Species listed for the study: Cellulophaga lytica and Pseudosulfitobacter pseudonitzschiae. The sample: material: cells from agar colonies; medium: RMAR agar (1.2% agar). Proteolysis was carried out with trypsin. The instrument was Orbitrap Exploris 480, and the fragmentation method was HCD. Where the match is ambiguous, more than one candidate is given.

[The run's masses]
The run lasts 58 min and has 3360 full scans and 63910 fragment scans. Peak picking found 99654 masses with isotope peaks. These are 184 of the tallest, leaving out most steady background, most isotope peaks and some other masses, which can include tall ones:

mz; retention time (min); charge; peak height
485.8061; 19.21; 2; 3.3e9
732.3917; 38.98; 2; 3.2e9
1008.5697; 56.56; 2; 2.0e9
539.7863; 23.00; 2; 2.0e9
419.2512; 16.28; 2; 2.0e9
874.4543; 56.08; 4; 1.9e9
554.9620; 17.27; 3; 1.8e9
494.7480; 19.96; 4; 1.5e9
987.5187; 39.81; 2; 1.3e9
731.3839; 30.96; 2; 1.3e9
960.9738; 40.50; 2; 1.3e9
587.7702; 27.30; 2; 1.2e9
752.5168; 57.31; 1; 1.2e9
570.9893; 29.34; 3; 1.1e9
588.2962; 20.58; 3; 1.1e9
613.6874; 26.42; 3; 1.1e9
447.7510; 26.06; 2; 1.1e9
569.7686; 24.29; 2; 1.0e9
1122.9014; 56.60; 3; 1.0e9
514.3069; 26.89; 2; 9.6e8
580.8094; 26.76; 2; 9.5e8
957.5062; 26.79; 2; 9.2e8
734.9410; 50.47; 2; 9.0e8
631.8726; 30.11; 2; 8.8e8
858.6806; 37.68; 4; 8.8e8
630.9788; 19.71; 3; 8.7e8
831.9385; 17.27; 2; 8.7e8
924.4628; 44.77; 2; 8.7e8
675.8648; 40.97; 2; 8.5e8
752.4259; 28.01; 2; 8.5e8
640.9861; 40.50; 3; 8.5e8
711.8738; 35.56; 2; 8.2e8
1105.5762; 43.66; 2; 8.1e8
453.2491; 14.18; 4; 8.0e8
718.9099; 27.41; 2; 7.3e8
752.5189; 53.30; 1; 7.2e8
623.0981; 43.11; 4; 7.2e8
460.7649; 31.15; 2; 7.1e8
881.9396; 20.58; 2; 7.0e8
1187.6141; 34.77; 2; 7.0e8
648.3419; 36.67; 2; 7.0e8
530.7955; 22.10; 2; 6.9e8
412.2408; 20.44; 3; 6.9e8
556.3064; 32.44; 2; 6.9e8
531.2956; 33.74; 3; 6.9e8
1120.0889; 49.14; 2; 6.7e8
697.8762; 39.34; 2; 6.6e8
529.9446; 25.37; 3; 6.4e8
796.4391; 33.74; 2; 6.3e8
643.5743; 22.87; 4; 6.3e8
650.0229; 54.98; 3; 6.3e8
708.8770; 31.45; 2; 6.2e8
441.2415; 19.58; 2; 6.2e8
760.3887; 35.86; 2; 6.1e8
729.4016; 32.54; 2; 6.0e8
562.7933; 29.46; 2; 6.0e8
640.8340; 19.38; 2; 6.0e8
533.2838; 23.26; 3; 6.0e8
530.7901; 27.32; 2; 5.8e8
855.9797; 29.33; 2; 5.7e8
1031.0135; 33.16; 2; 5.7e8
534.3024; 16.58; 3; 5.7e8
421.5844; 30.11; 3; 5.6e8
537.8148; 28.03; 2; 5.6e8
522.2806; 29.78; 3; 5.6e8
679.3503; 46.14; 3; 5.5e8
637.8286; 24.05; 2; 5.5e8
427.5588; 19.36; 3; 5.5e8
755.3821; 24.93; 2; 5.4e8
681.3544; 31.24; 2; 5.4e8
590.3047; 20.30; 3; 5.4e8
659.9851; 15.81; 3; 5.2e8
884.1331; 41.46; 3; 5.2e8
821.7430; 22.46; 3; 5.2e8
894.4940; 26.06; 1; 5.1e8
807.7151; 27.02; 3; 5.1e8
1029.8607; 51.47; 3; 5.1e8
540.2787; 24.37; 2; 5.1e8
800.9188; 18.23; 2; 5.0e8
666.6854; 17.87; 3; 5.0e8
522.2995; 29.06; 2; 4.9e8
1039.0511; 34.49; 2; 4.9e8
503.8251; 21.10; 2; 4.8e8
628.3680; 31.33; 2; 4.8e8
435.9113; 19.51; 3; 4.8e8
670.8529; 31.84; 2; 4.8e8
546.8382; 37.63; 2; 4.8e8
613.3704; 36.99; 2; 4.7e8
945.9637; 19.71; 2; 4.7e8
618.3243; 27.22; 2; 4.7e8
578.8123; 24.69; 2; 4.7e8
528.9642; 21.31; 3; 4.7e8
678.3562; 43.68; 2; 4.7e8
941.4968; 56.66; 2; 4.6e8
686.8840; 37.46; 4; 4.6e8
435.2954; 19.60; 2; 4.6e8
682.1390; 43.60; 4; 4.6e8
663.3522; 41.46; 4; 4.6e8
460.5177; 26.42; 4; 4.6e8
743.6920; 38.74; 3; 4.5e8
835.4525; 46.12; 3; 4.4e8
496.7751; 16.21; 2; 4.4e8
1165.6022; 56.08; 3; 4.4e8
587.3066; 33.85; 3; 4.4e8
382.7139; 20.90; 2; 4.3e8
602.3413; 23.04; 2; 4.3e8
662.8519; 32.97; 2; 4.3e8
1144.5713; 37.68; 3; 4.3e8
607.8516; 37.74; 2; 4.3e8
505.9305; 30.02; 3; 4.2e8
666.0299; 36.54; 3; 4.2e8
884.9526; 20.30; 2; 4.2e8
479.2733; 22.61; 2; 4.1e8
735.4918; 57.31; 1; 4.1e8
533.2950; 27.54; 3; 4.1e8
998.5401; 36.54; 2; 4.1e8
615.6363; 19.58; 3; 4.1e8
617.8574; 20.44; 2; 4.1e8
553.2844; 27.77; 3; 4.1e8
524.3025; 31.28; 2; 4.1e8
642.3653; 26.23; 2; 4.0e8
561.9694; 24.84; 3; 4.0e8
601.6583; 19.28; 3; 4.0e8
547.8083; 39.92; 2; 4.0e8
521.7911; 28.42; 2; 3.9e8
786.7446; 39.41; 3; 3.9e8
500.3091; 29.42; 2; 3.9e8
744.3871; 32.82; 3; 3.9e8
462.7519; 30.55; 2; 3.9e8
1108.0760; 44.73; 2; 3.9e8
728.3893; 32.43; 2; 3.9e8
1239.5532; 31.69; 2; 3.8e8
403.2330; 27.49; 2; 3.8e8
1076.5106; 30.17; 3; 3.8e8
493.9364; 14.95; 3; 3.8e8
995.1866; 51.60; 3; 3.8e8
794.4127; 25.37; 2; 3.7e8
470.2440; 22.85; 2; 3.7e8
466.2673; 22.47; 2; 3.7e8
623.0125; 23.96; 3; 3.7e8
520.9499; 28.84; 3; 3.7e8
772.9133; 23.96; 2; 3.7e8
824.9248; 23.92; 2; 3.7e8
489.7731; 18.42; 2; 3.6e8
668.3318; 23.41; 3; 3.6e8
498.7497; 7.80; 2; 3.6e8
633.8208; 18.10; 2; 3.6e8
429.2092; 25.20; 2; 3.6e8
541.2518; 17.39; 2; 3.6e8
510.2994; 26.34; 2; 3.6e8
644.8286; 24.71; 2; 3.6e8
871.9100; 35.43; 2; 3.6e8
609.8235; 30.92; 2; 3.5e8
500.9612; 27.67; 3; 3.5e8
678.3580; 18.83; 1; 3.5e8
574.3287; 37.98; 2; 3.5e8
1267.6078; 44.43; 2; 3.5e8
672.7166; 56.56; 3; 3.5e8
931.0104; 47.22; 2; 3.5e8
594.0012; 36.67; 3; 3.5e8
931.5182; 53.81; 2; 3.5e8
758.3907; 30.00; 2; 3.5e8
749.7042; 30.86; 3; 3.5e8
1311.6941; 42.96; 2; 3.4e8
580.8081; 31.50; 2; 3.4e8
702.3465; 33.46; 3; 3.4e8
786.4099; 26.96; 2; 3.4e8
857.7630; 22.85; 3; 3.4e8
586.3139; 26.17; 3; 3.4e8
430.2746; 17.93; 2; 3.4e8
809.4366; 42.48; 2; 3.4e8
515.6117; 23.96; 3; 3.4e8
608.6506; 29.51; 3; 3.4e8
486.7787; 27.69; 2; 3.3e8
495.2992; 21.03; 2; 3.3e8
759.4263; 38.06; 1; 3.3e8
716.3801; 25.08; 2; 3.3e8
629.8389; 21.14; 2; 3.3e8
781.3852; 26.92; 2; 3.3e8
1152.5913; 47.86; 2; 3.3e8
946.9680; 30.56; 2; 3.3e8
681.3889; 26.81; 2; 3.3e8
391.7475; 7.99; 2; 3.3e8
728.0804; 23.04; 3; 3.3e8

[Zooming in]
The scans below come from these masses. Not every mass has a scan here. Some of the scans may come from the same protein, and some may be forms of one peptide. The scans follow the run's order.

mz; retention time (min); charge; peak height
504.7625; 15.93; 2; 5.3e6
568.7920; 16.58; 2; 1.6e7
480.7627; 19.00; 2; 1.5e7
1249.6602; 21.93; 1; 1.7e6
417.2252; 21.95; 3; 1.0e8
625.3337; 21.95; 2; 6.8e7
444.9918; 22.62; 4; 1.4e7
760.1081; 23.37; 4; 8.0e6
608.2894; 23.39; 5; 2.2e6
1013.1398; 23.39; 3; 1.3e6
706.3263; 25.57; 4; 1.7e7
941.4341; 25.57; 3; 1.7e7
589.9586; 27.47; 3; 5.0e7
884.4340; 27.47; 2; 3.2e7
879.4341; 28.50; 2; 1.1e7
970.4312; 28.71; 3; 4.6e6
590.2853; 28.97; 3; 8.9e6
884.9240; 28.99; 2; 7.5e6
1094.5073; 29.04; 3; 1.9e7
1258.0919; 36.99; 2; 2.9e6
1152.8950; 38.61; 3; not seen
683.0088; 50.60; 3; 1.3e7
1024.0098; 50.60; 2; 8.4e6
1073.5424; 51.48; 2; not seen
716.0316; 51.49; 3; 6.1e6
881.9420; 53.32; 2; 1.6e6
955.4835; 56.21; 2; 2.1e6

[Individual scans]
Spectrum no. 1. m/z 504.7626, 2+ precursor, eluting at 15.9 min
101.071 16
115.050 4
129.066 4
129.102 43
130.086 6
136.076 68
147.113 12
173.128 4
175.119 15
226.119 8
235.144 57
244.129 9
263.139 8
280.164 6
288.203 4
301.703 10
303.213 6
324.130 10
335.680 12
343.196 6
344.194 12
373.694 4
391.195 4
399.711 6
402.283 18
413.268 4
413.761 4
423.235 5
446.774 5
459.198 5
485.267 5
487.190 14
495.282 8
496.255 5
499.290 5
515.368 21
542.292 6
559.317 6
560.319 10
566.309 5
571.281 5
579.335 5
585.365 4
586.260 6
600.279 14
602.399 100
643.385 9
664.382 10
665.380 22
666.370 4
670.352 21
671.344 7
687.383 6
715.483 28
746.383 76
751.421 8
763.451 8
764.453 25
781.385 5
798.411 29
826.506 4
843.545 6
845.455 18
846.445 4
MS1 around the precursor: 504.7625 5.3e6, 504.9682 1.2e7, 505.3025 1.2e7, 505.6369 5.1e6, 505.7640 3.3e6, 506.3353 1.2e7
Fragment annotation: 746.383 y6 | 136.076 imm. Y | 235.144 a2 | 129.102 y1-H2O | 845.455 y7 | 487.190 int. GEHY | 147.113 y1 | 324.130 int. GEH | 560.319 y4 | 263.139 b2 | 671.344 y5-H2O | 130.086 y1-NH3 | 586.260 b5 | 423.235 y7++ | 373.694 y6++
Candidates: {"YVGEHYLK": "highly likely, 95%"}
From: Carbohydrate binding family 6 (Celly_3114, F0RDX6)

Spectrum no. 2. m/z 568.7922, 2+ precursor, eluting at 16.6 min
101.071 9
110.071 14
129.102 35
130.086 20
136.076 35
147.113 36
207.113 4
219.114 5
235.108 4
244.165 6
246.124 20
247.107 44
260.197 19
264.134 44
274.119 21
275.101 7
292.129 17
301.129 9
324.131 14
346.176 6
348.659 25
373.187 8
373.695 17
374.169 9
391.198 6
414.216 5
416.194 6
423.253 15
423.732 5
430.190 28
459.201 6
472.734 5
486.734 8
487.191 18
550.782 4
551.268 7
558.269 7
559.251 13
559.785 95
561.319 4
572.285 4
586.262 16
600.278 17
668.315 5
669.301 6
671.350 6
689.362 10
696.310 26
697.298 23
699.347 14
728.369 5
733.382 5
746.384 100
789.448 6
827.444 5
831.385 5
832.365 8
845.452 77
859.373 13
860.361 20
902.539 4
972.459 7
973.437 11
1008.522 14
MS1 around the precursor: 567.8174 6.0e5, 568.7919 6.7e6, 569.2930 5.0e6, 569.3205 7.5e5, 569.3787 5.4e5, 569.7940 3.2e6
Against scan 1, the neutral mass is about 128.06 Da heavier. Recurring here: scan 1's y1, y6, y6++ and y7. Moved by the same mass: that scan's b2 to 391.198 (b3 here).
Fragment annotation: 746.384 y6 | 559.785 parent-H2O++ | 845.452 y7 | 264.134 a2 | 147.113 y1 | 136.076 imm. Y | 129.102 y1-H2O | 430.190 b7-H2O++ | 696.310 b6-H2O | 348.659 b6-H2O++ | 697.298 b6-NH3 | 274.119 b2-H2O | 860.361 b7-NH3 | 130.086 y1-NH3 | 260.197 y2 | 487.191 int. GEHY | 373.695 y6++ | 292.129 b2 | 110.071 imm. H | 324.131 int. GEH | 1008.522 y8 | 859.373 b7-H2O | 559.251 b5-H2O | 973.437 b8-NH3 | 689.362 y5 | 101.071 a1 | 374.169 b3-NH3 | 301.129 int. HY | 373.187 b3-H2O | 486.734 b8-H2O++ | 275.101 b2-NH3 | 972.459 b8-H2O | 671.350 y5-H2O | 391.198 b3 | 728.369 y6-H2O | 827.444 y7-H2O | 414.216 int. HYL
Candidates: {"QYVGEHYLK": "almost certain, 99%"}
From: Carbohydrate binding family 6 (Celly_3114, F0RDX6)

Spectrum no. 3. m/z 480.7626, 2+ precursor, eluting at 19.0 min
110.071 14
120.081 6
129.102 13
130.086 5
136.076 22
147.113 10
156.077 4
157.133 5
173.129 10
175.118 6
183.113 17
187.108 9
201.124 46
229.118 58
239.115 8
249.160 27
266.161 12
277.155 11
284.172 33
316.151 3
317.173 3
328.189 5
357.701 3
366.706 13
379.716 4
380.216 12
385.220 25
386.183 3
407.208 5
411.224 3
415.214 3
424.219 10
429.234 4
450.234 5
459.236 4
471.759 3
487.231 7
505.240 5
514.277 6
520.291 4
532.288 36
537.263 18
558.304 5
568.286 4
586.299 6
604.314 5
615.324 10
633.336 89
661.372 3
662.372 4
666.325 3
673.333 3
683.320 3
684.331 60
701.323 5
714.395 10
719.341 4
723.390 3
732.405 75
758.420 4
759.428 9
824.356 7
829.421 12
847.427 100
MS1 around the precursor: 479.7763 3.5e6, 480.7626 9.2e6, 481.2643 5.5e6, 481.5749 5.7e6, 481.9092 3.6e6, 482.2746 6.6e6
Fragment annotation: 847.427 y7 | 633.336 y5 | 732.405 y6 | 229.118 b2 | 201.124 a2 | 532.288 y4 | 284.172 y2 | 385.220 y3 | 110.071 imm. H | 366.706 y6++ | 129.102 y1-H2O | 829.421 y7-H2O | 266.161 y2-H2O | 615.324 y5-H2O | 424.219 y7++ | 714.395 y6-H2O | 147.113 y1 | 239.115 int. TH | 487.231 int. TFTH | 514.277 y4-H2O | 120.081 imm. F | 328.189 b3 | 130.086 y1-NH3 | 429.234 b4 | 386.183 int. FTH | 411.224 b4-H2O | 316.151 int. DVT | 471.759 parent-H2O++ | 317.173 y5++ | 357.701 y6-H2O++ | 415.214 y7-H2O++
Candidates: {"LDVTFTHK": "almost certain, 99%"}
From: Carbohydrate binding family 6 (Celly_3114, F0RDX6)

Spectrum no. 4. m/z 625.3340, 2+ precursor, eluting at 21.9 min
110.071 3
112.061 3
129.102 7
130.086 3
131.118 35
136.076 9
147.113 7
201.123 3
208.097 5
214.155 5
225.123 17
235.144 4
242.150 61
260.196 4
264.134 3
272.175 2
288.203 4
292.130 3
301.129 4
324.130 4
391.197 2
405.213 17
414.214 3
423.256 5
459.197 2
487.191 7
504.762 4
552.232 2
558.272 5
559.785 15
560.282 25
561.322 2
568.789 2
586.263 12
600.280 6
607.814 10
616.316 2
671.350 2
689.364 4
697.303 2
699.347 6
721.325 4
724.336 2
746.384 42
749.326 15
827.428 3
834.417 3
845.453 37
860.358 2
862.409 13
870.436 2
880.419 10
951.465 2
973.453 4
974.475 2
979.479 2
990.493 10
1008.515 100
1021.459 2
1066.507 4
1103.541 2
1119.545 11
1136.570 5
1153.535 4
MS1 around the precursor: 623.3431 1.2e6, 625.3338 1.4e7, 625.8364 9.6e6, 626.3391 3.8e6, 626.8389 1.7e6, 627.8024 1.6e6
Against scan 2, this peptide measures about 113.08 Da heavier. Shared peaks include that scan's y1, y2, y5, y6, y7 and y8. Moved by the same mass: scan 2's b2 to 405.213 (b3 here).
Fragment annotation: 1008.515 y8 | 242.150 b2 | 746.384 y6 | 845.453 y7 | 560.282 y9-NH3++ | 405.213 b3 | 225.123 b2-NH3 | 559.785 y9-H2O++ | 1119.545 y9-NH3 | 136.076 imm. Y | 147.113 y1 | 487.191 int. GEHY | 129.102 y1-H2O | 214.155 a2 | 423.256 y3 | 1136.570 y9 | 689.364 y5 | 504.762 y8++ | 324.130 int. GEH | 301.129 int. HY | 260.196 y2 | 264.134 int. QY-CO | 130.086 y1-NH3 | 110.071 imm. H | 414.214 int. HYL | 292.130 int. QY | 568.789 y9++ | 671.350 y5-H2O | 391.197 int. QYV
Candidates: {"LQYVGEHYLK": "almost certain, 99%"}
From: Carbohydrate binding family 6 (Celly_3114, F0RDX6)

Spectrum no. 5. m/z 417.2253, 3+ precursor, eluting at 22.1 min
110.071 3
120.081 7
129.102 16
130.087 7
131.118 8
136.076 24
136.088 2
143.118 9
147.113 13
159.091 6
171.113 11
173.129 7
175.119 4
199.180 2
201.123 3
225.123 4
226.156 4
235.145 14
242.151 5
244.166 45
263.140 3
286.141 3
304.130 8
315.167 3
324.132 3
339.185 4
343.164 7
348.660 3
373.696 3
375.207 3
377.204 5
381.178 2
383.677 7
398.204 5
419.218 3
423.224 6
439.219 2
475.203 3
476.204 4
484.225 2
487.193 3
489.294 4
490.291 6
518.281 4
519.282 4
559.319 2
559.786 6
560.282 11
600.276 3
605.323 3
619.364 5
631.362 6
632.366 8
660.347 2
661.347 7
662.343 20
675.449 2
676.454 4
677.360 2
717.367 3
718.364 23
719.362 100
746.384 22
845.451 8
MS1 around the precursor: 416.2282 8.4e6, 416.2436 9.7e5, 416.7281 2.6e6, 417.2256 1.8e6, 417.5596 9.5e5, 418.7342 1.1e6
Same neutral mass as scan 4, at another charge and at about the same time. Recurring here: that scan's b2, y1, y6 and y7.
Fragment annotation: 136.076 imm. Y | 746.384 y6 | 129.102 y1-H2O | 147.113 y1 | 560.282 y9-NH3++ | 845.451 y7 | 130.087 y1-NH3 | 559.786 y9-H2O++ | 242.151 b2 | 225.123 b2-NH3 | 487.193 int. GEHY | 324.132 int. GEH | 286.141 int. VGE | 110.071 imm. H | 373.696 y6++
Candidates: {"LQYVGEHYLK": "highly likely, 90%"}
From: Carbohydrate binding family 6 (Celly_3114, F0RDX6)

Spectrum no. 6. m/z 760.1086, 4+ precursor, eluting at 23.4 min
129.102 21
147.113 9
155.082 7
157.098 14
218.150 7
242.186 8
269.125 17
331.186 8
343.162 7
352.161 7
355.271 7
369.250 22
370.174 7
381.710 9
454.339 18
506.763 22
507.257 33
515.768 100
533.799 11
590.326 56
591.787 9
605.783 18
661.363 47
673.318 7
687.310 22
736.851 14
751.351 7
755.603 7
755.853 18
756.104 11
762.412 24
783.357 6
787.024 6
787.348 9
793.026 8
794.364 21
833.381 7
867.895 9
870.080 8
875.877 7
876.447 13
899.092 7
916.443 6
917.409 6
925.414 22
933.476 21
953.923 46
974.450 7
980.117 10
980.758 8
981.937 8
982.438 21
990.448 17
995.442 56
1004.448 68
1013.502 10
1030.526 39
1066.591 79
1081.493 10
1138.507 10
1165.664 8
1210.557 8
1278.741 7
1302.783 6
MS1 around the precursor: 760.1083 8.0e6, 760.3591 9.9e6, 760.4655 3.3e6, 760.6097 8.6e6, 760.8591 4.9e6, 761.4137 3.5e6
Fragment annotation: 515.768 y11++ | 1004.448 b18++ | 590.326 y6 | 995.442 b18-H2O++ | 661.363 y7 | 953.923 b17++ | 1030.526 y11 | 507.257 y11-NH3++ | 762.412 y8 | 506.763 y11-H2O++ | 925.414 b16++ | 687.310 b12++ | 794.364 b14++ | 933.476 y10 | 129.102 a2 | 605.783 b11++ | 755.853 parent-NH3++++ | 269.125 int. PGN | 736.851 b13++ | 157.098 b2 | 876.447 y9 | 756.104 parent-NH3++++ isotope | 1138.507 b21++ | 1081.493 b20++ | 1013.502 y11-NH3 | 980.117 y28+++ | 147.113 y1 | 381.710 y8++ | 867.895 b15++ | 331.186 y7++ | 870.080 y24+++ | 1210.557 b11 | 793.026 b22+++ | 370.174 int. TPGN | 974.450 y19-NH3++ | 899.092 y25+++ | 343.162 b4 | 155.082 int. PG | 755.603 parent-H2O++++ | 783.357 y16++ | 916.443 y10-NH3
Candidates: {"VGADSPENRFHYVDFDGTPGNTAGGNKSK": "almost certain, 99%"}
From: Carbohydrate binding family 6 (Celly_3114, F0RDX6)
Likely also present: LKLVPHATLSIEAK/2 at m/z 760.47, with 218.150 y2 | 242.186 b2 | 355.271 b3 | 454.339 b4 | 1066.591 y10 | 1165.664 y11 | 1278.741 y12 | 1302.783 b12

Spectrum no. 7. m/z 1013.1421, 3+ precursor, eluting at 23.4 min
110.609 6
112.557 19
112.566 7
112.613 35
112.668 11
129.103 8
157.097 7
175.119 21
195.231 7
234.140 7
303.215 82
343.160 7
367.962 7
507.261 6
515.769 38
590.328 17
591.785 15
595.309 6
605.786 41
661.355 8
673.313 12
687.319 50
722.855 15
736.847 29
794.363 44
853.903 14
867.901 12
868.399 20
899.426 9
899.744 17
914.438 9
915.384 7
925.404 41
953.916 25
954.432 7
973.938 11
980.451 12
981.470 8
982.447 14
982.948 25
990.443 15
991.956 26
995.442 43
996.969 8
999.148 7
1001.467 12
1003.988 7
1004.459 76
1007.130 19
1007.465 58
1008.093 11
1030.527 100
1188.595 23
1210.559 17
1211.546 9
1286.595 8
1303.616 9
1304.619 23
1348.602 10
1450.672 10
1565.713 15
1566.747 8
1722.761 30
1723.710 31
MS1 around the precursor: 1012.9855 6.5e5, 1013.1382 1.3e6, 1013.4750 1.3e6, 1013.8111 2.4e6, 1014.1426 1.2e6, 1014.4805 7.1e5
The same neutral mass as scan 6, in a different charge state and at about the same time. Recurring here: that scan's b15++, b16++, b17++, b18++, y6, y7, y11 and y11++.
Fragment annotation: 1030.527 y11 | 1004.459 b18++ | 1007.465 parent-NH3+++ | 687.319 b12++ | 794.363 b14++ | 995.442 b18-H2O++ | 925.404 b16++ | 605.786 b11++ | 515.769 y11++ | 736.847 b13++ | 953.916 b17++ | 982.948 y19++ | 1304.619 y24++ | 1188.595 y13 | 868.399 b15++ isotope | 1007.130 parent-H2O+++ | 590.328 y6 | 1210.559 b11 | 1565.713 y16 | 867.901 b15++ | 973.938 y19-H2O++ | 1450.672 y15 | 1303.616 y14 | 914.438 y18++ | 129.103 a2 | 661.355 y7 | 1286.595 y14-NH3 | 234.140 y2 | 157.097 b2 | 343.160 b4 | 507.261 y11-NH3++
Candidates: {"VGADSPENRFHYVDFDGTPGNTAGGNKSK": "almost certain, 99%"}
From: Carbohydrate binding family 6 (Celly_3114, F0RDX6)

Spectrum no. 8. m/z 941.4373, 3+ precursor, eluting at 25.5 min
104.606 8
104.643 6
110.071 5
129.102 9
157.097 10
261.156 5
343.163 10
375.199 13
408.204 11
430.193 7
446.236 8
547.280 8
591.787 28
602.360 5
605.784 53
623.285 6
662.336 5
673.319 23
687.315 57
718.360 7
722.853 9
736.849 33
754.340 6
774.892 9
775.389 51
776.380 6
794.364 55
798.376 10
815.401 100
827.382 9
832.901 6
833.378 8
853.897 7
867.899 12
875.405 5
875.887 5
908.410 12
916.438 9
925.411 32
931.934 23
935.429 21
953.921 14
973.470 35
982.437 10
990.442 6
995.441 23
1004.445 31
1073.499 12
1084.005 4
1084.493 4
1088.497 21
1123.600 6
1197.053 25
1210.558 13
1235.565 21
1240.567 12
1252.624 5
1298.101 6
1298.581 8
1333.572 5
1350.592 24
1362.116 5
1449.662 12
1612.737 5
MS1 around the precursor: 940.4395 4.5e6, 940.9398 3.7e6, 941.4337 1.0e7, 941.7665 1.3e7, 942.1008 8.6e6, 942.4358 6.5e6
Compared with scan 7, this peptide measures about 215.11 Da lighter. The peaks in common include scan 7's b11++, b12++, b13++, b14++, b15++, b16++, b17++ and b18++. Moved by the same mass, divided by the ion's charge: scan 7's y7 to 446.236 (y5 here), y11 to 815.401 (y9 here), y11++ to 408.204 (y9++ here), y13 to 973.470 (y11 here), y14 to 1088.497 (y12 here).
Fragment annotation: 815.401 y9 | 687.315 b12++ | 794.364 b14++ | 605.784 b11++ | 973.470 y11 | 736.849 b13++ | 925.411 b16++ | 1004.445 b18++ | 1197.053 y22++ | 1350.592 y14 | 995.441 b18-H2O++ | 935.429 parent-H2O+++ | 1088.497 y12 | 1235.565 y13 | 953.921 b17++ | 1210.558 b11 | 375.199 y4 | 1073.499 b10 | 1449.662 y15 | 908.410 y26+++ | 867.899 b15++ | 1240.567 y23++ | 408.204 y9++ | 157.097 b2 | 798.376 y9-NH3 | 343.163 b4 | 129.102 a2 | 446.236 y5 | 547.280 y6 | 430.193 b5 | 1612.737 y16 | 1362.116 y26++ | 110.071 imm. H | 261.156 y2 | 1084.005 y20++
Candidates: {"VGADSPENRFHYVDFDGTPGNTAGGNK": "almost certain, 99%"}
From: Carbohydrate binding family 6 (Celly_3114, F0RDX6)

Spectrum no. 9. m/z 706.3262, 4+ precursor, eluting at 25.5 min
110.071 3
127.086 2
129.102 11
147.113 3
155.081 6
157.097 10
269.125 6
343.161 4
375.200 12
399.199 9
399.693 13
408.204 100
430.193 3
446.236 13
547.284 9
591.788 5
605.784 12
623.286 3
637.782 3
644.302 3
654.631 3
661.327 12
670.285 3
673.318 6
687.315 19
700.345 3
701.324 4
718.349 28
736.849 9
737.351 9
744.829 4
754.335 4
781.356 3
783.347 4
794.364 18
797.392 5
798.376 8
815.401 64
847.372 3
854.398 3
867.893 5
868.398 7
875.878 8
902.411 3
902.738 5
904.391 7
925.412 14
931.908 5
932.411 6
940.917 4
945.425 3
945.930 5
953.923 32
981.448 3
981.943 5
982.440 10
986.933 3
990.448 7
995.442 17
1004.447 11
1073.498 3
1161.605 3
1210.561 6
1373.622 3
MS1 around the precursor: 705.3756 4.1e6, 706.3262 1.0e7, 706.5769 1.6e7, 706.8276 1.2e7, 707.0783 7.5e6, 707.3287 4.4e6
The same neutral mass as scan 8, in a different charge state and at about the same time. Recurring here: that scan's b16++, b17++, b18++, y4, y5, y6, y9 and y9++.
Fragment annotation: 408.204 y9++ | 815.401 y9 | 953.923 b17++ | 718.349 y8 | 687.315 b12++ | 794.364 b14++ | 995.442 b18-H2O++ | 925.412 b16++ | 399.693 y9-NH3++ | 446.236 y5 | 661.327 y7 | 375.200 y4 | 605.784 b11++ | 1004.447 b18++ | 129.102 a2 | 157.097 b2 | 547.284 y6 | 399.199 y9-H2O++ | 737.351 b13++ isotope | 736.849 b13++ | 798.376 y22+++ | 868.398 b15++ isotope | 155.081 int. PG | 1210.561 b11 | 269.125 int. PGN | 867.893 b15++ | 797.392 y9-H2O | 701.324 y8-NH3 | 343.161 b4 | 110.071 imm. H | 147.113 y1 | 1073.498 b10 | 644.302 y7-NH3 | 1373.622 b12 | 430.193 b5 | 127.086 int. PG-CO
Candidates: {"VGADSPENRFHYVDFDGTPGNTAGGNK": "almost certain, 99%"}
From: Carbohydrate binding family 6 (Celly_3114, F0RDX6)

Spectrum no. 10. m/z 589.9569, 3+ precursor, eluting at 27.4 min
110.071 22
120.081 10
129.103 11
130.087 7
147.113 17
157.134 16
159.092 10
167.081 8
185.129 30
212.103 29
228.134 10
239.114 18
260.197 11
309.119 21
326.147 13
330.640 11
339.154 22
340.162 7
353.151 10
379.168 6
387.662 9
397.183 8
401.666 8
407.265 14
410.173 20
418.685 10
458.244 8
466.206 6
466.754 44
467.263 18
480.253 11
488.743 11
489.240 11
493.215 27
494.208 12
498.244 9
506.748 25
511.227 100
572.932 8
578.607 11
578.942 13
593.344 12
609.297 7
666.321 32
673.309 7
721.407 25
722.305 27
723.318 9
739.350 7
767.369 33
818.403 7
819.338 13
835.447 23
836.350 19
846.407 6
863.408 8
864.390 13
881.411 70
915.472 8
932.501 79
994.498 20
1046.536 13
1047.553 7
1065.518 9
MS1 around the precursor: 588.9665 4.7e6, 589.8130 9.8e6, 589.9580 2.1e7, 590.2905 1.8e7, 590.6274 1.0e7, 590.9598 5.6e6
Fragment annotation: 511.227 b5 | 932.501 y8 | 466.754 y8++ | 212.103 int. NP | 493.215 b5-H2O | 721.407 y6 | 835.447 y7 | 110.071 imm. H | 410.173 b8-NH3++ | 239.114 b2 | 147.113 y1 | 407.265 y3 | 819.338 b8-NH3 | 1046.536 y9 | 326.147 int. NPN | 593.344 y4 | 260.197 y2 | 129.103 y1-H2O | 418.685 b8++ | 120.081 imm. F | 159.092 imm. W | 353.151 b7-NH3++ | 458.244 y8-NH3++ | 397.183 b4 | 915.472 y8-NH3 | 673.309 int. PNGAWF | 130.087 y1-NH3 | 340.162 int. PNGA
Candidates: {"HTGTNPNNPNGAWFLK": "almost certain, 99%"}
From: Carbohydrate binding family 6 (Celly_3114, F0RDX6)

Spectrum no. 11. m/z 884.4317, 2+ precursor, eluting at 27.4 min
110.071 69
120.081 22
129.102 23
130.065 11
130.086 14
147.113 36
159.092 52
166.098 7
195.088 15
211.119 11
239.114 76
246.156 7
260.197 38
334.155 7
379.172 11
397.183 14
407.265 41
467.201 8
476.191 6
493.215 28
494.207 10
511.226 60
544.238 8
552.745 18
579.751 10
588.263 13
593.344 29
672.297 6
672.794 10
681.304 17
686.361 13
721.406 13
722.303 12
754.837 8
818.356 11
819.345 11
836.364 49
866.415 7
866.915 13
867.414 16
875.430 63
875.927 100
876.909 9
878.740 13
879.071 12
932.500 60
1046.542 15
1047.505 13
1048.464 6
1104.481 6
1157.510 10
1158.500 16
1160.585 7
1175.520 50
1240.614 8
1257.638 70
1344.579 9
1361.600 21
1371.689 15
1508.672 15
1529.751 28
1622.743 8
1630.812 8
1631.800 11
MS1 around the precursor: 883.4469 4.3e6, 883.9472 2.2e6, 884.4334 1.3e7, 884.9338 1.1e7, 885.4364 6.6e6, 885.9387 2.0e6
The same neutral mass as scan 10, in a different charge state and at about the same time. Recurring here: scan 10's b5, y1, y2, y3, y4, y6, y8 and y9.
Fragment annotation: 875.927 parent-NH3++ | 239.114 b2 | 1257.638 y11 | 110.071 imm. H | 875.430 parent-H2O++ | 932.500 y8 | 511.226 b5 | 159.092 imm. W | 1175.520 b12 | 836.364 b8 | 407.265 y3 | 260.197 y2 | 147.113 y1 | 593.344 y4 | 493.215 b5-H2O | 1529.751 y14 | 129.102 y1-H2O | 120.081 imm. F | 1361.600 b13 | 552.745 b11++ | 681.304 b13++ | 1158.500 b12-NH3 | 1371.689 y12 | 1046.542 y9 | 1508.672 b14 | 130.086 y1-NH3 | 397.183 b4 | 721.406 y6 | 588.263 b12++ | 379.172 b4-H2O | 819.345 b8-NH3 | 211.119 a2 | 818.356 b8-H2O | 672.794 b13-NH3++ | 1157.510 b12-H2O | 579.751 b12-NH3++ | 1344.579 b13-NH3 | 1240.614 y11-NH3 | 754.837 b14++ | 1630.812 y15 | 334.155 int. WF | 1160.585 y10 | 672.297 b13-H2O++ | 1104.481 b11
Candidates: {"HTGTNPNNPNGAWFLK": "almost certain, 99%"}
From: Carbohydrate binding family 6 (Celly_3114, F0RDX6)

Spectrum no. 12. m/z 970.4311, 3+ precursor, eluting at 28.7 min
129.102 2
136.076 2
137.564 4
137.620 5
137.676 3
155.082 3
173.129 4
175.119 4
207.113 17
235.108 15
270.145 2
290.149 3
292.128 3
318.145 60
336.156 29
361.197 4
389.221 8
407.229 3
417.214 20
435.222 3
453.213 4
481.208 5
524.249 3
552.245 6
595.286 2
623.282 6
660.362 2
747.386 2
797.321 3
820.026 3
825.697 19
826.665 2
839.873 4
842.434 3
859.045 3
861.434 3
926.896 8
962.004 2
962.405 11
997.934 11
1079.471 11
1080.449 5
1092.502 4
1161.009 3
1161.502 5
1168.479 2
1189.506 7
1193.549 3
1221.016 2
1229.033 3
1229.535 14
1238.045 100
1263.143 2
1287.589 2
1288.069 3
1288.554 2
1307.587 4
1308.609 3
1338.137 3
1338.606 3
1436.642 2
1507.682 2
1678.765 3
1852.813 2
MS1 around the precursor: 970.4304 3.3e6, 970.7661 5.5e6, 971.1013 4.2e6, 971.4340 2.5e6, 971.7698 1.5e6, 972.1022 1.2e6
Fragment annotation: 1238.045 y22++ | 318.145 b3-H2O | 336.156 b3 | 417.214 b4-H2O | 207.113 a2 | 235.108 b2 | 1229.535 y22-NH3++ | 997.934 y18++ | 962.405 y17++ | 1079.471 y19++ | 926.896 y16++ | 1189.506 y21++ | 552.245 int. PGYYA | 623.282 int. PGYYAA | 1161.502 y20++ isotope | 481.208 int. PGYY | 361.197 y2 | 839.873 y15++ | 175.119 y1 | 1092.502 y9 | 1307.587 y11 | 1161.009 y20++ | 1229.033 y22-H2O++ | 435.222 b4 | 407.229 a4 | 155.082 int. PG | 1193.549 y10 | 1678.765 y15 | 861.434 y7 | 136.076 imm. Y | 1287.589 y23++ | 747.386 y6 | 1436.642 y12 | 1507.682 y13 | 1288.554 b12 | 660.362 y5 | 1852.813 y16
Candidates: {"SFTVPGYYAAC[+71.0371]GNAENTGC[+71.0371]NSGNKWR": "highly likely, 90%"}
From: Carbohydrate binding family 6 (Celly_3114, F0RDX6)

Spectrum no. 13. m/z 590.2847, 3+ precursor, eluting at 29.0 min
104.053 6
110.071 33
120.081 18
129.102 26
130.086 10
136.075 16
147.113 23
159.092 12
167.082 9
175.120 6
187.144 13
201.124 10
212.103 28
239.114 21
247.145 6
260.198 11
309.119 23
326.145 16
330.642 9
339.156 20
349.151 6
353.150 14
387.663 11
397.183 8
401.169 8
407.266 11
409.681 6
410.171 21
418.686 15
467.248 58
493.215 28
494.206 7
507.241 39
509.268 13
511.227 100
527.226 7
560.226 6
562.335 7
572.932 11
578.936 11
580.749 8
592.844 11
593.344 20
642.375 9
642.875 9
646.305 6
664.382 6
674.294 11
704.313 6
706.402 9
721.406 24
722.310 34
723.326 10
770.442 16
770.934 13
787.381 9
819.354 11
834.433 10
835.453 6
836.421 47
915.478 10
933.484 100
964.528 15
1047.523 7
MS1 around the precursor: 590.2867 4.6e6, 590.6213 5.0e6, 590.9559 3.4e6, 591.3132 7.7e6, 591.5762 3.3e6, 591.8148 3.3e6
Against scan 10, the neutral mass is about 0.98 Da heavier. Shared peaks include scan 10's b4, b5, b8++, y1, y2, y3, y4 and y6. Shifted by that mass, divided by the ion's charge: scan 10's y7 to 836.421, y8 to 933.484, y8++ to 467.248, y9 to 1047.523.
Fragment annotation: 511.227 b5 | 933.484 y8 | 467.248 y8++ | 836.421 y7 | 110.071 imm. H | 493.215 b5-H2O | 212.103 int. NP | 129.102 y1-H2O | 721.406 y6 | 147.113 y1 | 410.171 b8-NH3++ | 239.114 b2 | 593.344 y4 | 120.081 imm. F | 326.145 int. NPN | 418.686 b8++ | 353.150 b7-NH3++ | 159.092 imm. W | 674.294 int. PN[+0.9840]GAWF | 260.198 y2 | 407.266 y3 | 130.086 y1-NH3 | 397.183 b4 | 527.226 int. PN[+0.9840]GAW | 494.206 b5-NH3 | 1047.523 y9 | 409.681 b8-H2O++ | 664.382 y5 | 704.313 b7-H2O
Candidates: {"HTGTNPNNPN[+0.9840]GAWFLK": "almost certain, 98%"}
From: Carbohydrate binding family 6 (Celly_3114, F0RDX6)

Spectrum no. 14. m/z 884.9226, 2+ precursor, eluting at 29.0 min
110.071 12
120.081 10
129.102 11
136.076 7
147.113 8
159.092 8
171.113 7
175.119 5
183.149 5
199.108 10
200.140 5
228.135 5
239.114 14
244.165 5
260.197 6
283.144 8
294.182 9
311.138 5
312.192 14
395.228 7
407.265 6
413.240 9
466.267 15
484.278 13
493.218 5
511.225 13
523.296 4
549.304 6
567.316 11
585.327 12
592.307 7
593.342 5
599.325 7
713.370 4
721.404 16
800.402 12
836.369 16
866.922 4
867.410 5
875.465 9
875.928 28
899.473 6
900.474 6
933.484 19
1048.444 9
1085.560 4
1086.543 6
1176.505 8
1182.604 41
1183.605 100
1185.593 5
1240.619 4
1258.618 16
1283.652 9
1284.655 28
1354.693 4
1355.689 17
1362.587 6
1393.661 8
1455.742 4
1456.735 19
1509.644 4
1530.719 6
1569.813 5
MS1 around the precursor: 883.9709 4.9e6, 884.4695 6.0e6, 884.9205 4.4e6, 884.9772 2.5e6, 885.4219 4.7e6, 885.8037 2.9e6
The same neutral mass as scan 13, in a different charge state and at about the same time. Recurring here: scan 13's b2, b5, y1, y2, y3, y4, y6 and y8.
Fragment annotation: 933.484 y8 | 836.369 b8 | 1258.618 y11 | 721.404 y6 | 239.114 b2 | 511.225 b5 | 110.071 imm. H | 129.102 y1-H2O | 120.081 imm. F | 1048.444 b10 | 147.113 y1 | 159.092 imm. W | 1176.505 b12 | 260.197 y2 | 407.265 y3 | 1362.587 b13 | 493.218 b5-H2O | 593.342 y4 | 1509.644 b14
Candidates: {"HTGTNPNNPN[+0.9840]GAWFLK": "almost certain, 99%"}
From: Carbohydrate binding family 6 (Celly_3114, F0RDX6)

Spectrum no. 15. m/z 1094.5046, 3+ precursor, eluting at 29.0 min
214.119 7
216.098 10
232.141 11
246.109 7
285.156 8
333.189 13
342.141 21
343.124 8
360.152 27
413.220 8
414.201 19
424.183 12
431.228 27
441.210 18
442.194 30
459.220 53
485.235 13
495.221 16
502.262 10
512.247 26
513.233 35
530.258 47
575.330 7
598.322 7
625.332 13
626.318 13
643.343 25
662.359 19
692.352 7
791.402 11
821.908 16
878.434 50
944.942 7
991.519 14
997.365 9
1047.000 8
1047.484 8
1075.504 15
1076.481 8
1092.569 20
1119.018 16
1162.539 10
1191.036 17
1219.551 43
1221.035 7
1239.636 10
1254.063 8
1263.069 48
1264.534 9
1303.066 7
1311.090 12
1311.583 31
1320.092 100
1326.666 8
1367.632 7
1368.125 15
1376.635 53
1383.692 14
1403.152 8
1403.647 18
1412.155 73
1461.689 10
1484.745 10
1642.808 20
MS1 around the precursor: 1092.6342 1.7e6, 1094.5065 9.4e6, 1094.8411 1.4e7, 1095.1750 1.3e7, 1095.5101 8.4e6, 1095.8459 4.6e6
Fragment annotation: 1320.092 y27++ | 1412.155 y29++ | 459.220 b5 | 1376.635 y28++ | 878.434 y8 | 1263.069 y26++ | 530.258 b6 | 1219.551 y25++ | 513.233 b6-NH3 | 1311.583 y27-NH3++ | 442.194 b5-NH3 | 360.152 b4 | 431.228 a5 | 512.247 b6-H2O | 643.343 b7 | 342.141 b4-H2O | 1092.569 y10 | 1642.808 y16 | 662.359 y6 | 441.210 b5-H2O | 1403.647 y29-NH3++ | 1191.036 y24++ | 1119.018 y22++ | 821.908 y16++ | 1075.504 y21++ | 1368.125 y28-NH3++ | 991.519 y9 | 1383.692 y13 | 333.189 y3 | 626.318 b7-NH3 | 625.332 b7-H2O | 1311.090 y27-H2O++ | 791.402 y7 | 232.141 y2 | 1239.636 y11 | 1484.745 y14 | 502.262 a6 | 1162.539 y23++ | 216.098 int. TN | 1461.689 y30++ | 343.124 b4-NH3 | 1403.152 y29-H2O++ | 1254.063 y26-H2O++ | 1326.666 y12 | 285.156 int. NVA | 1367.632 y28-H2O++ | 944.942 y18++ | 214.119 int. NV | 575.330 y5 | 246.109 b3 | 692.352 y13++
Candidates: {"SGTNVAINSGGSSGGFMDGTTGSFTISESNKTGR": "almost certain, 99%"}
From: Carbohydrate binding family 6 (Celly_3114, F0RDX6)

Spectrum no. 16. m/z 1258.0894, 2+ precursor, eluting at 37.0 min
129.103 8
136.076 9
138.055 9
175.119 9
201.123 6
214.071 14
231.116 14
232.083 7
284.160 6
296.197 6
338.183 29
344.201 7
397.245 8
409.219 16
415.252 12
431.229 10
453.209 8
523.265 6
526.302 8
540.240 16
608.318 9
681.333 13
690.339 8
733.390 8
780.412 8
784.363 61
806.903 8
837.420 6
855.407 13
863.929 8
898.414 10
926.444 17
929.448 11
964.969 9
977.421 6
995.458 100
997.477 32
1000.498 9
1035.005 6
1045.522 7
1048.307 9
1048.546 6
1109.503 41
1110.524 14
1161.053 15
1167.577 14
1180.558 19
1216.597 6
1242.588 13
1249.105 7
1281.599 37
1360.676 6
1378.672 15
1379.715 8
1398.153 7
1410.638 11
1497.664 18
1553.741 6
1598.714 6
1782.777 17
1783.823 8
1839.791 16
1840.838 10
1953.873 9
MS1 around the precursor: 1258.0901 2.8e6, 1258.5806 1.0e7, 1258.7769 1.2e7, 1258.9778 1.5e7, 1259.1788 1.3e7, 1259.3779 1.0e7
Fragment annotation: 995.458 y8 | 784.363 y6 | 1109.503 y9 | 1281.599 y11 | 338.183 y2 | 1180.558 y10 | 1497.664 y13 | 1782.777 y16 | 1839.791 y17 | 540.240 y4 | 415.252 b4 | 1410.638 y12 | 898.414 y7 | 175.119 y1 | 1000.498 b10-H2O | 136.076 imm. Y | 1953.873 y18 | 453.209 y3 | 397.245 b4-H2O | 733.390 b7 | 1249.105 parent-H2O++ | 296.197 b3-H2O | 1598.714 y14 | 201.123 b2 | 977.421 y18++ | 1216.597 b12-H2O
Candidates: {"LSITFNGPSTSETANPNPFSDYR": "almost certain, 99%"}
From: Carbohydrate binding family 6 (Celly_3114, F0RDX6)

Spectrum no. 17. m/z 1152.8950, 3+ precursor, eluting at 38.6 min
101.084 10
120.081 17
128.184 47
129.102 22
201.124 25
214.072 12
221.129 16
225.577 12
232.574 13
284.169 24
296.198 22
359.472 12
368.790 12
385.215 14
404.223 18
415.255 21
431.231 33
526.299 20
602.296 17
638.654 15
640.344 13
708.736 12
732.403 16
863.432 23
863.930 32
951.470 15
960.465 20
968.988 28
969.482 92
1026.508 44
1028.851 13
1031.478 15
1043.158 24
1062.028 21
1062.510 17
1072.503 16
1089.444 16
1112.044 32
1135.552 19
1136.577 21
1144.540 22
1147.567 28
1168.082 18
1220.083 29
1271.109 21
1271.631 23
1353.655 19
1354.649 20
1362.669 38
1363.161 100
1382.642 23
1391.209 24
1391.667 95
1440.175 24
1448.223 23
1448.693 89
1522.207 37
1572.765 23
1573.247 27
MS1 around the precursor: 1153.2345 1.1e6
Relative to scan 3, this peptide measures about 2496.15 Da heavier. Shared peaks include scan 3's y2, y3 and y6.
Fragment annotation: 1363.161 b25++ | 1362.669 y24++ | 1112.044 y19++ | 863.930 y14++ isotope | 1220.083 y21++ | 968.988 y16++ | 201.124 b2 | 284.169 y2 | 863.432 y14++ | 1382.642 y25-NH3++ | 129.102 y1-H2O | 296.198 b3-H2O | 415.255 b4 | 1354.649 b25-NH3++ | 960.465 y16-NH3++ | 1353.655 y24-H2O++ | 120.081 imm. F | 732.403 y6 | 385.215 y3 | 640.344 y10++
Candidates: {"LSITFNGPSTSETANPNPFSDYRLDVTFTHK": "highly likely, 90%"}
From: Carbohydrate binding family 6 (Celly_3114, F0RDX6)

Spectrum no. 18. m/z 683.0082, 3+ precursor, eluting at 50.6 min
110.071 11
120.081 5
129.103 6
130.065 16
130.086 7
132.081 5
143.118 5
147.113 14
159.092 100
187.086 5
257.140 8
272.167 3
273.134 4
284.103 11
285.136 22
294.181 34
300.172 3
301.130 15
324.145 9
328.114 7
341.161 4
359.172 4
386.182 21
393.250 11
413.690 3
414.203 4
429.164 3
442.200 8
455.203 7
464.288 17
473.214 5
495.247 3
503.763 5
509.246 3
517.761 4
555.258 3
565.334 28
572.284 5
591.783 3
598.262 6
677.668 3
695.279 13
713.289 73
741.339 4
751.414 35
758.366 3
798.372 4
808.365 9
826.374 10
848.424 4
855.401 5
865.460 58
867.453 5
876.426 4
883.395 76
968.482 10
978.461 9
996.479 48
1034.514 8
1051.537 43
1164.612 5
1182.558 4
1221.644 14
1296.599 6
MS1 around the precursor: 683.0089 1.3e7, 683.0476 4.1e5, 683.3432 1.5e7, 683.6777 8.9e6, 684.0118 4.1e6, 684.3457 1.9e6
Fragment annotation: 159.092 imm. W | 883.395 b8 | 713.289 b6 | 865.460 y7 | 996.479 b9 | 1051.537 y8 | 751.414 y6 | 294.181 y2 | 565.334 y5 | 285.136 b2 | 386.182 b3 | 464.288 y4 | 301.130 int. WN | 147.113 y1 | 1221.644 y10 | 695.279 b6-H2O | 110.071 imm. H | 393.250 y3 | 826.374 b7 | 968.482 a9 | 978.461 b9-H2O | 808.365 b7-H2O | 257.140 a2 | 442.200 b8++ | 1034.514 y8-NH3 | 130.086 y1-NH3 | 328.114 int. PDD | 129.103 y1-H2O | 1296.599 b11 | 598.262 b5 | 473.214 int. NWTA | 1164.612 y9 | 855.401 a8 | 120.081 imm. F | 848.424 y7-NH3 | 1182.558 b10 | 341.161 int. WTA-H2O | 517.761 y8-NH3++ | 273.134 int. WN-CO | 359.172 int. WTA | 429.164 int. TPDD | 591.783 b10++ | 413.690 b7++ | 300.172 int. LW
Candidates: {"HFTPDDIGLWNWTAVFK": "almost certain, 99%"}
From: Carbohydrate binding family 6 (Celly_3114, F0RDX6)

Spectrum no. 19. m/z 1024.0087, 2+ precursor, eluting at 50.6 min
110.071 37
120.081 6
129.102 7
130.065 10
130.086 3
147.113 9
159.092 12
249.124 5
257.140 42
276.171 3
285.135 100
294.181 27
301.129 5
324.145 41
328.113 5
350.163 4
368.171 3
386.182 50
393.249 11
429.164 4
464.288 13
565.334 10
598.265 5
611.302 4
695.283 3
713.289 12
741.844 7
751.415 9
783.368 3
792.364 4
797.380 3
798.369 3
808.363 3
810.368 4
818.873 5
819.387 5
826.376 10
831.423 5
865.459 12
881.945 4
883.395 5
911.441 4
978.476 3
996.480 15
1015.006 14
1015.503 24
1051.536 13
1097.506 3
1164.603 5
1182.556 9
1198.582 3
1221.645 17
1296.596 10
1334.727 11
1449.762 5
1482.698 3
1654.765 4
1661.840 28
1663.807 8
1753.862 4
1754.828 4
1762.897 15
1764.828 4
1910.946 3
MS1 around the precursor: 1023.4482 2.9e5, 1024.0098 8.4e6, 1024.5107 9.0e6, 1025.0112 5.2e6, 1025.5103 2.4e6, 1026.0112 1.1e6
Same neutral mass as scan 18, at another charge and at about the same time. The peaks in common include that scan's y2, y3, y4, y5, y6, y7, y8 and y10.
Fragment annotation: 285.135 b2 | 386.182 b3 | 257.140 a2 | 110.071 imm. H | 1661.840 y14 | 294.181 y2 | 1015.503 parent-NH3++ | 1221.645 y10 | 996.480 b9 | 1762.897 y15 | 1015.006 parent-H2O++ | 1051.536 y8 | 464.288 y4 | 159.092 imm. W | 865.459 y7 | 713.289 b6 | 393.249 y3 | 1334.727 y11 | 826.376 b7 | 1296.596 b11 | 565.334 y5 | 147.113 y1 | 1182.556 b10 | 751.415 y6 | 129.102 y1-H2O | 741.844 b12++ | 120.081 imm. F | 883.395 b8 | 328.113 int. PDD | 1449.762 y12 | 301.129 int. WN | 831.423 y14++ | 249.124 int. FT | 818.873 b14-H2O++ | 598.265 b5 | 792.364 b13++ | 881.945 y15++ | 1654.765 b14 | 429.164 int. TPDD | 611.302 int. PDDIGL | 368.171 b3-H2O | 808.363 b7-H2O | 783.368 b13-H2O++ | 276.171 y2-H2O | 695.283 b6-H2O | 1482.698 b12 | 130.086 y1-NH3 | 978.476 b9-H2O
Candidates: {"HFTPDDIGLWNWTAVFK": "almost certain, 99%"}
From: Carbohydrate binding family 6 (Celly_3114, F0RDX6)

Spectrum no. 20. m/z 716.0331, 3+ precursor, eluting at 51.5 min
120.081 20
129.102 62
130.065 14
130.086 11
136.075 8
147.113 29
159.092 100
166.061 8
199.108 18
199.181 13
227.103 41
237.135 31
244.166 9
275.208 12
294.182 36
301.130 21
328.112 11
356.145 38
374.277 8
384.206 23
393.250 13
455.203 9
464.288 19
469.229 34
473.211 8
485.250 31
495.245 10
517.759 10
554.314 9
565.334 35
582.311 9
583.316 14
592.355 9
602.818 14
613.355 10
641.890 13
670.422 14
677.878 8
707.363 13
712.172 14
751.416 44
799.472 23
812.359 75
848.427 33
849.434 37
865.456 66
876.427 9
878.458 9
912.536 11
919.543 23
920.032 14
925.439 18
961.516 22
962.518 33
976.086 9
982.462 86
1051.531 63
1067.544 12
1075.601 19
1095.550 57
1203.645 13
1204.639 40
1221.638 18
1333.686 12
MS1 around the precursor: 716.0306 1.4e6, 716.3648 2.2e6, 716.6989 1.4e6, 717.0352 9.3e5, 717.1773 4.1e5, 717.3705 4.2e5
Relative to scan 19, this peptide measures about 99.07 Da heavier. The peaks in common include that scan's y2, y3, y4, y5, y6, y7, y8 and y10. Moved by the same mass: scan 19's b2 to 384.206 (b3 here), b3 to 485.250 (b4 here), b6 to 812.359 (b7 here), b7 to 925.439 (b8 here), b8 to 982.462 (b9 here).
Fragment annotation: 159.092 imm. W | 982.462 b9 | 812.359 b7 | 865.456 y7 | 1051.531 y8 | 129.102 y1-H2O | 1095.550 b10 | 751.416 y6 | 294.182 y2 | 565.334 y5 | 848.427 y7-NH3 | 237.135 b2 | 485.250 b4 | 147.113 y1 | 384.206 b3 | 301.130 int. WN | 120.081 imm. F | 464.288 y4 | 925.439 b8 | 199.108 int. TP | 1221.638 y10 | 602.818 y10-NH3++ | 393.250 y3 | 1203.645 y10-H2O | 130.086 y1-NH3 | 328.112 int. PDD | 517.759 y8-NH3++ | 582.311 b5 | 554.314 a5
Candidates: {"VHFTPDDIGLWNWTAVFK": "almost certain, 99%"}
From: Carbohydrate binding family 6 (Celly_3114, F0RDX6)

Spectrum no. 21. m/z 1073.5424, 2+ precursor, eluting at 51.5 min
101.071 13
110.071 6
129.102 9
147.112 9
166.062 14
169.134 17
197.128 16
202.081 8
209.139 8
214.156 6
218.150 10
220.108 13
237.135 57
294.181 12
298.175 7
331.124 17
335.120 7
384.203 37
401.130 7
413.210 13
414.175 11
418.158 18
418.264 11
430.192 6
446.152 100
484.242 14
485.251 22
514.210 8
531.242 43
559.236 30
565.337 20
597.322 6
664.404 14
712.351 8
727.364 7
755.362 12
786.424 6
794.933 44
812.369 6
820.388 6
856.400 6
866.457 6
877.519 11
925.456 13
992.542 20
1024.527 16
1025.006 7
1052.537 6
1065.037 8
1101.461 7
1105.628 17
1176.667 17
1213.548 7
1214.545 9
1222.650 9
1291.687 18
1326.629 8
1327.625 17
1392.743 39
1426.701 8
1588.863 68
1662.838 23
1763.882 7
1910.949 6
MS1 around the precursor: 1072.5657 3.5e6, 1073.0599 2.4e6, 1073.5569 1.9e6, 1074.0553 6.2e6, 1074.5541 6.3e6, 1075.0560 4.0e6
The same neutral mass as scan 20, in a different charge state and at about the same time. The peaks in common include scan 20's b2, b3, b4, b7, b8, y1, y2 and y5.
Fragment annotation: 237.135 b2 | 384.203 b3 | 485.251 b4 | 565.337 y5 | 925.456 b8 | 294.181 y2 | 147.112 y1 | 129.102 y1-H2O | 209.139 a2 | 1065.037 parent-NH3++ | 110.071 imm. H | 812.369 b7
Candidates: {"VHFTPDDIGLWNWTAVFK": "highly likely, 90%"}
From: Carbohydrate binding family 6 (Celly_3114, F0RDX6)

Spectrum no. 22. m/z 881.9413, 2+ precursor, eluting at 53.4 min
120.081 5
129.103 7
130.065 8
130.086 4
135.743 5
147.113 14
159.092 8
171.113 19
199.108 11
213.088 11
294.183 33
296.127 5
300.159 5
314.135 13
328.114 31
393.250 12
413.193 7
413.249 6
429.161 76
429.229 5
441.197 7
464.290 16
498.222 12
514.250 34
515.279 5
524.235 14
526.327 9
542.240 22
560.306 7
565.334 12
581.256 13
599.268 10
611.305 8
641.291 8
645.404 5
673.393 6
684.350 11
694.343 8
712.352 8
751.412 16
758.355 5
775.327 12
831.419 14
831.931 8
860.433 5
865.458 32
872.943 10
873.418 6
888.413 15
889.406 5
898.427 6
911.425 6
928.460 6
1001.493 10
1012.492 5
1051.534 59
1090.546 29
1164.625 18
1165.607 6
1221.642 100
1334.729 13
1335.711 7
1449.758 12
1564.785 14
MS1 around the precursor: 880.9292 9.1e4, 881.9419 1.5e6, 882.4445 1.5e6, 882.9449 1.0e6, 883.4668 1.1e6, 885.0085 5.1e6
Compared with scan 18, the neutral mass is about 284.13 Da lighter. Recurring here: that scan's y3, y4, y5, y6, y7, y8, y9 and y10. Moved by the same mass: that scan's b5 to 314.135 (b3 here), b6 to 429.161 (b4 here), b7 to 542.240 (b5 here), b8 to 599.268 (b6 here), b9 to 712.352 (b7 here).
Fragment annotation: 1221.642 y10 | 429.161 b4 | 1051.534 y8 | 514.250 a5 | 294.183 y2 | 865.458 y7 | 328.114 int. PDD | 542.240 b5 | 171.113 a2 | 1164.625 y9 | 751.412 y6 | 464.290 y4 | 524.235 b5-H2O | 147.113 y1 | 1564.785 y13 | 831.419 y14++ | 1334.729 y11 | 581.256 b6-H2O | 314.135 b3 | 393.250 y3 | 1449.758 y12 | 498.222 int. PDDIG | 565.334 y5 | 199.108 b2 | 213.088 int. PD | 872.943 parent-H2O++ | 599.268 b6 | 712.352 b7 | 611.305 int. PDDIGL | 159.092 imm. W | 694.343 b7-H2O | 441.197 int. PDDI | 129.103 y1-H2O | 898.427 b8 | 873.418 parent-NH3++ | 296.127 b3-H2O | 1012.492 b9 | 120.081 imm. F | 130.086 y1-NH3
Candidates: {"TPDDIGLWNWTAVFK": "highly likely, 90%"}
From: Carbohydrate binding family 6 (Celly_3114, F0RDX6)

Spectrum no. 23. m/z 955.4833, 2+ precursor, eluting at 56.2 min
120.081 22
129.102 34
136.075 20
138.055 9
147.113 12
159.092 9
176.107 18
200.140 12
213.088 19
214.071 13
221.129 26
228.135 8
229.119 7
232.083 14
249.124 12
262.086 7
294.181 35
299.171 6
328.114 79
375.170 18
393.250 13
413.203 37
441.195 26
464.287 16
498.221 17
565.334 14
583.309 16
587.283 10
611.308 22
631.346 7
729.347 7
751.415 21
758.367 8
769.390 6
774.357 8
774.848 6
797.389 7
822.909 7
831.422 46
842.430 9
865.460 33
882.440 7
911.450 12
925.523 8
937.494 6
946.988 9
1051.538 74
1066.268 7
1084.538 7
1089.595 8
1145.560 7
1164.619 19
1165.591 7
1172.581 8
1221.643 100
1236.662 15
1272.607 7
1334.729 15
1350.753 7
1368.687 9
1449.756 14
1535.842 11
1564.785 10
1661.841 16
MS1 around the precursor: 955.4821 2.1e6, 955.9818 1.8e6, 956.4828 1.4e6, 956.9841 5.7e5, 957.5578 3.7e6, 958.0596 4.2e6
Relative to scan 18, the neutral mass is about 137.05 Da lighter. Shared peaks include scan 18's y3, y4, y5, y6, y7, y8, y9 and y10. Shifted by that mass: that scan's b3 to 249.124 (b2 here).
Fragment annotation: 1221.643 y10 | 328.114 int. PDD | 1051.538 y8 | 831.422 y14++ | 294.181 y2 | 129.102 y1-H2O | 865.460 y7 | 441.195 int. PDDI | 221.129 a2 | 120.081 imm. F | 611.308 int. PDDIGL | 751.415 y6 | 213.088 int. PD | 1164.619 y9 | 498.221 int. PDDIG | 1661.841 y14 | 464.287 y4 | 1334.729 y11 | 565.334 y5 | 1449.756 y12 | 393.250 y3 | 249.124 b2 | 147.113 y1 | 1564.785 y13 | 159.092 imm. W | 822.909 y14-NH3++ | 229.119 int. DI
Candidates: {"FTPDDIGLWNWTAVFK": "almost certain, 99%"}
From: Carbohydrate binding family 6 (Celly_3114, F0RDX6)

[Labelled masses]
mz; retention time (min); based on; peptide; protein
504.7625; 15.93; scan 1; YVGEHYLK; Carbohydrate binding family 6 (F0RDX6)
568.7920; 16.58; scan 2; QYVGEHYLK; Carbohydrate binding family 6 (F0RDX6)
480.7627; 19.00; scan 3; LDVTFTHK; Carbohydrate binding family 6 (F0RDX6)
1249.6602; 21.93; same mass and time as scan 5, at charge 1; LQYVGEHYLK; Carbohydrate binding family 6 (F0RDX6)
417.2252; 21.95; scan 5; LQYVGEHYLK; Carbohydrate binding family 6 (F0RDX6)
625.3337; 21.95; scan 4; LQYVGEHYLK; Carbohydrate binding family 6 (F0RDX6)
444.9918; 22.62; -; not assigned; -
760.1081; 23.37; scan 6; VGADSPENRFHYVDFDGTPGNTAGGNKSK; Carbohydrate binding family 6 (F0RDX6)
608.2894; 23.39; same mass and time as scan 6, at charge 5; VGADSPENRFHYVDFDGTPGNTAGGNKSK; Carbohydrate binding family 6 (F0RDX6)
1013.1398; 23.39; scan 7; VGADSPENRFHYVDFDGTPGNTAGGNKSK; Carbohydrate binding family 6 (F0RDX6)
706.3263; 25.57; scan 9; VGADSPENRFHYVDFDGTPGNTAGGNK; Carbohydrate binding family 6 (F0RDX6)
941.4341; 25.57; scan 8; VGADSPENRFHYVDFDGTPGNTAGGNK; Carbohydrate binding family 6 (F0RDX6)
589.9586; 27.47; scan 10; HTGTNPNNPNGAWFLK; Carbohydrate binding family 6 (F0RDX6)
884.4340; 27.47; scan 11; HTGTNPNNPNGAWFLK; Carbohydrate binding family 6 (F0RDX6)
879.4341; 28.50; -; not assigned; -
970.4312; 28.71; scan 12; SFTVPGYYAAC[+71.0371]GNAENTGC[+71.0371]NSGNKWR; Carbohydrate binding family 6 (F0RDX6)
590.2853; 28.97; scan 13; HTGTNPNNPN[+0.9840]GAWFLK; Carbohydrate binding family 6 (F0RDX6)
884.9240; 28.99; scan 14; HTGTNPNNPN[+0.9840]GAWFLK; Carbohydrate binding family 6 (F0RDX6)
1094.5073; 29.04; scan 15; SGTNVAINSGGSSGGFMDGTTGSFTISESNKTGR; Carbohydrate binding family 6 (F0RDX6)
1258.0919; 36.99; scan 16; LSITFNGPSTSETANPNPFSDYR; Carbohydrate binding family 6 (F0RDX6)
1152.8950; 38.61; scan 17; LSITFNGPSTSETANPNPFSDYRLDVTFTHK; Carbohydrate binding family 6 (F0RDX6)
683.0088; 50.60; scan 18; HFTPDDIGLWNWTAVFK; Carbohydrate binding family 6 (F0RDX6)
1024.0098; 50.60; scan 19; HFTPDDIGLWNWTAVFK; Carbohydrate binding family 6 (F0RDX6)
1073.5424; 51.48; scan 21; VHFTPDDIGLWNWTAVFK; Carbohydrate binding family 6 (F0RDX6)
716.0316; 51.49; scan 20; VHFTPDDIGLWNWTAVFK; Carbohydrate binding family 6 (F0RDX6)
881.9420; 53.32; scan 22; TPDDIGLWNWTAVFK; Carbohydrate binding family 6 (F0RDX6)
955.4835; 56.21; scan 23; FTPDDIGLWNWTAVFK; Carbohydrate binding family 6 (F0RDX6)

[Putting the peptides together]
- Scans 1, 2, 3, 4, 5, 6, 7, 8, 9, 10, 11, 12, 13, 14, 15, 16, 17, 18, 19, 20, 21, 22 and 23: 15 peptides of Carbohydrate binding family 6 (Celly_3114, F0RDX6). These scans cover residues 67-97, 102-179 and 189-243 of its 1233 residues.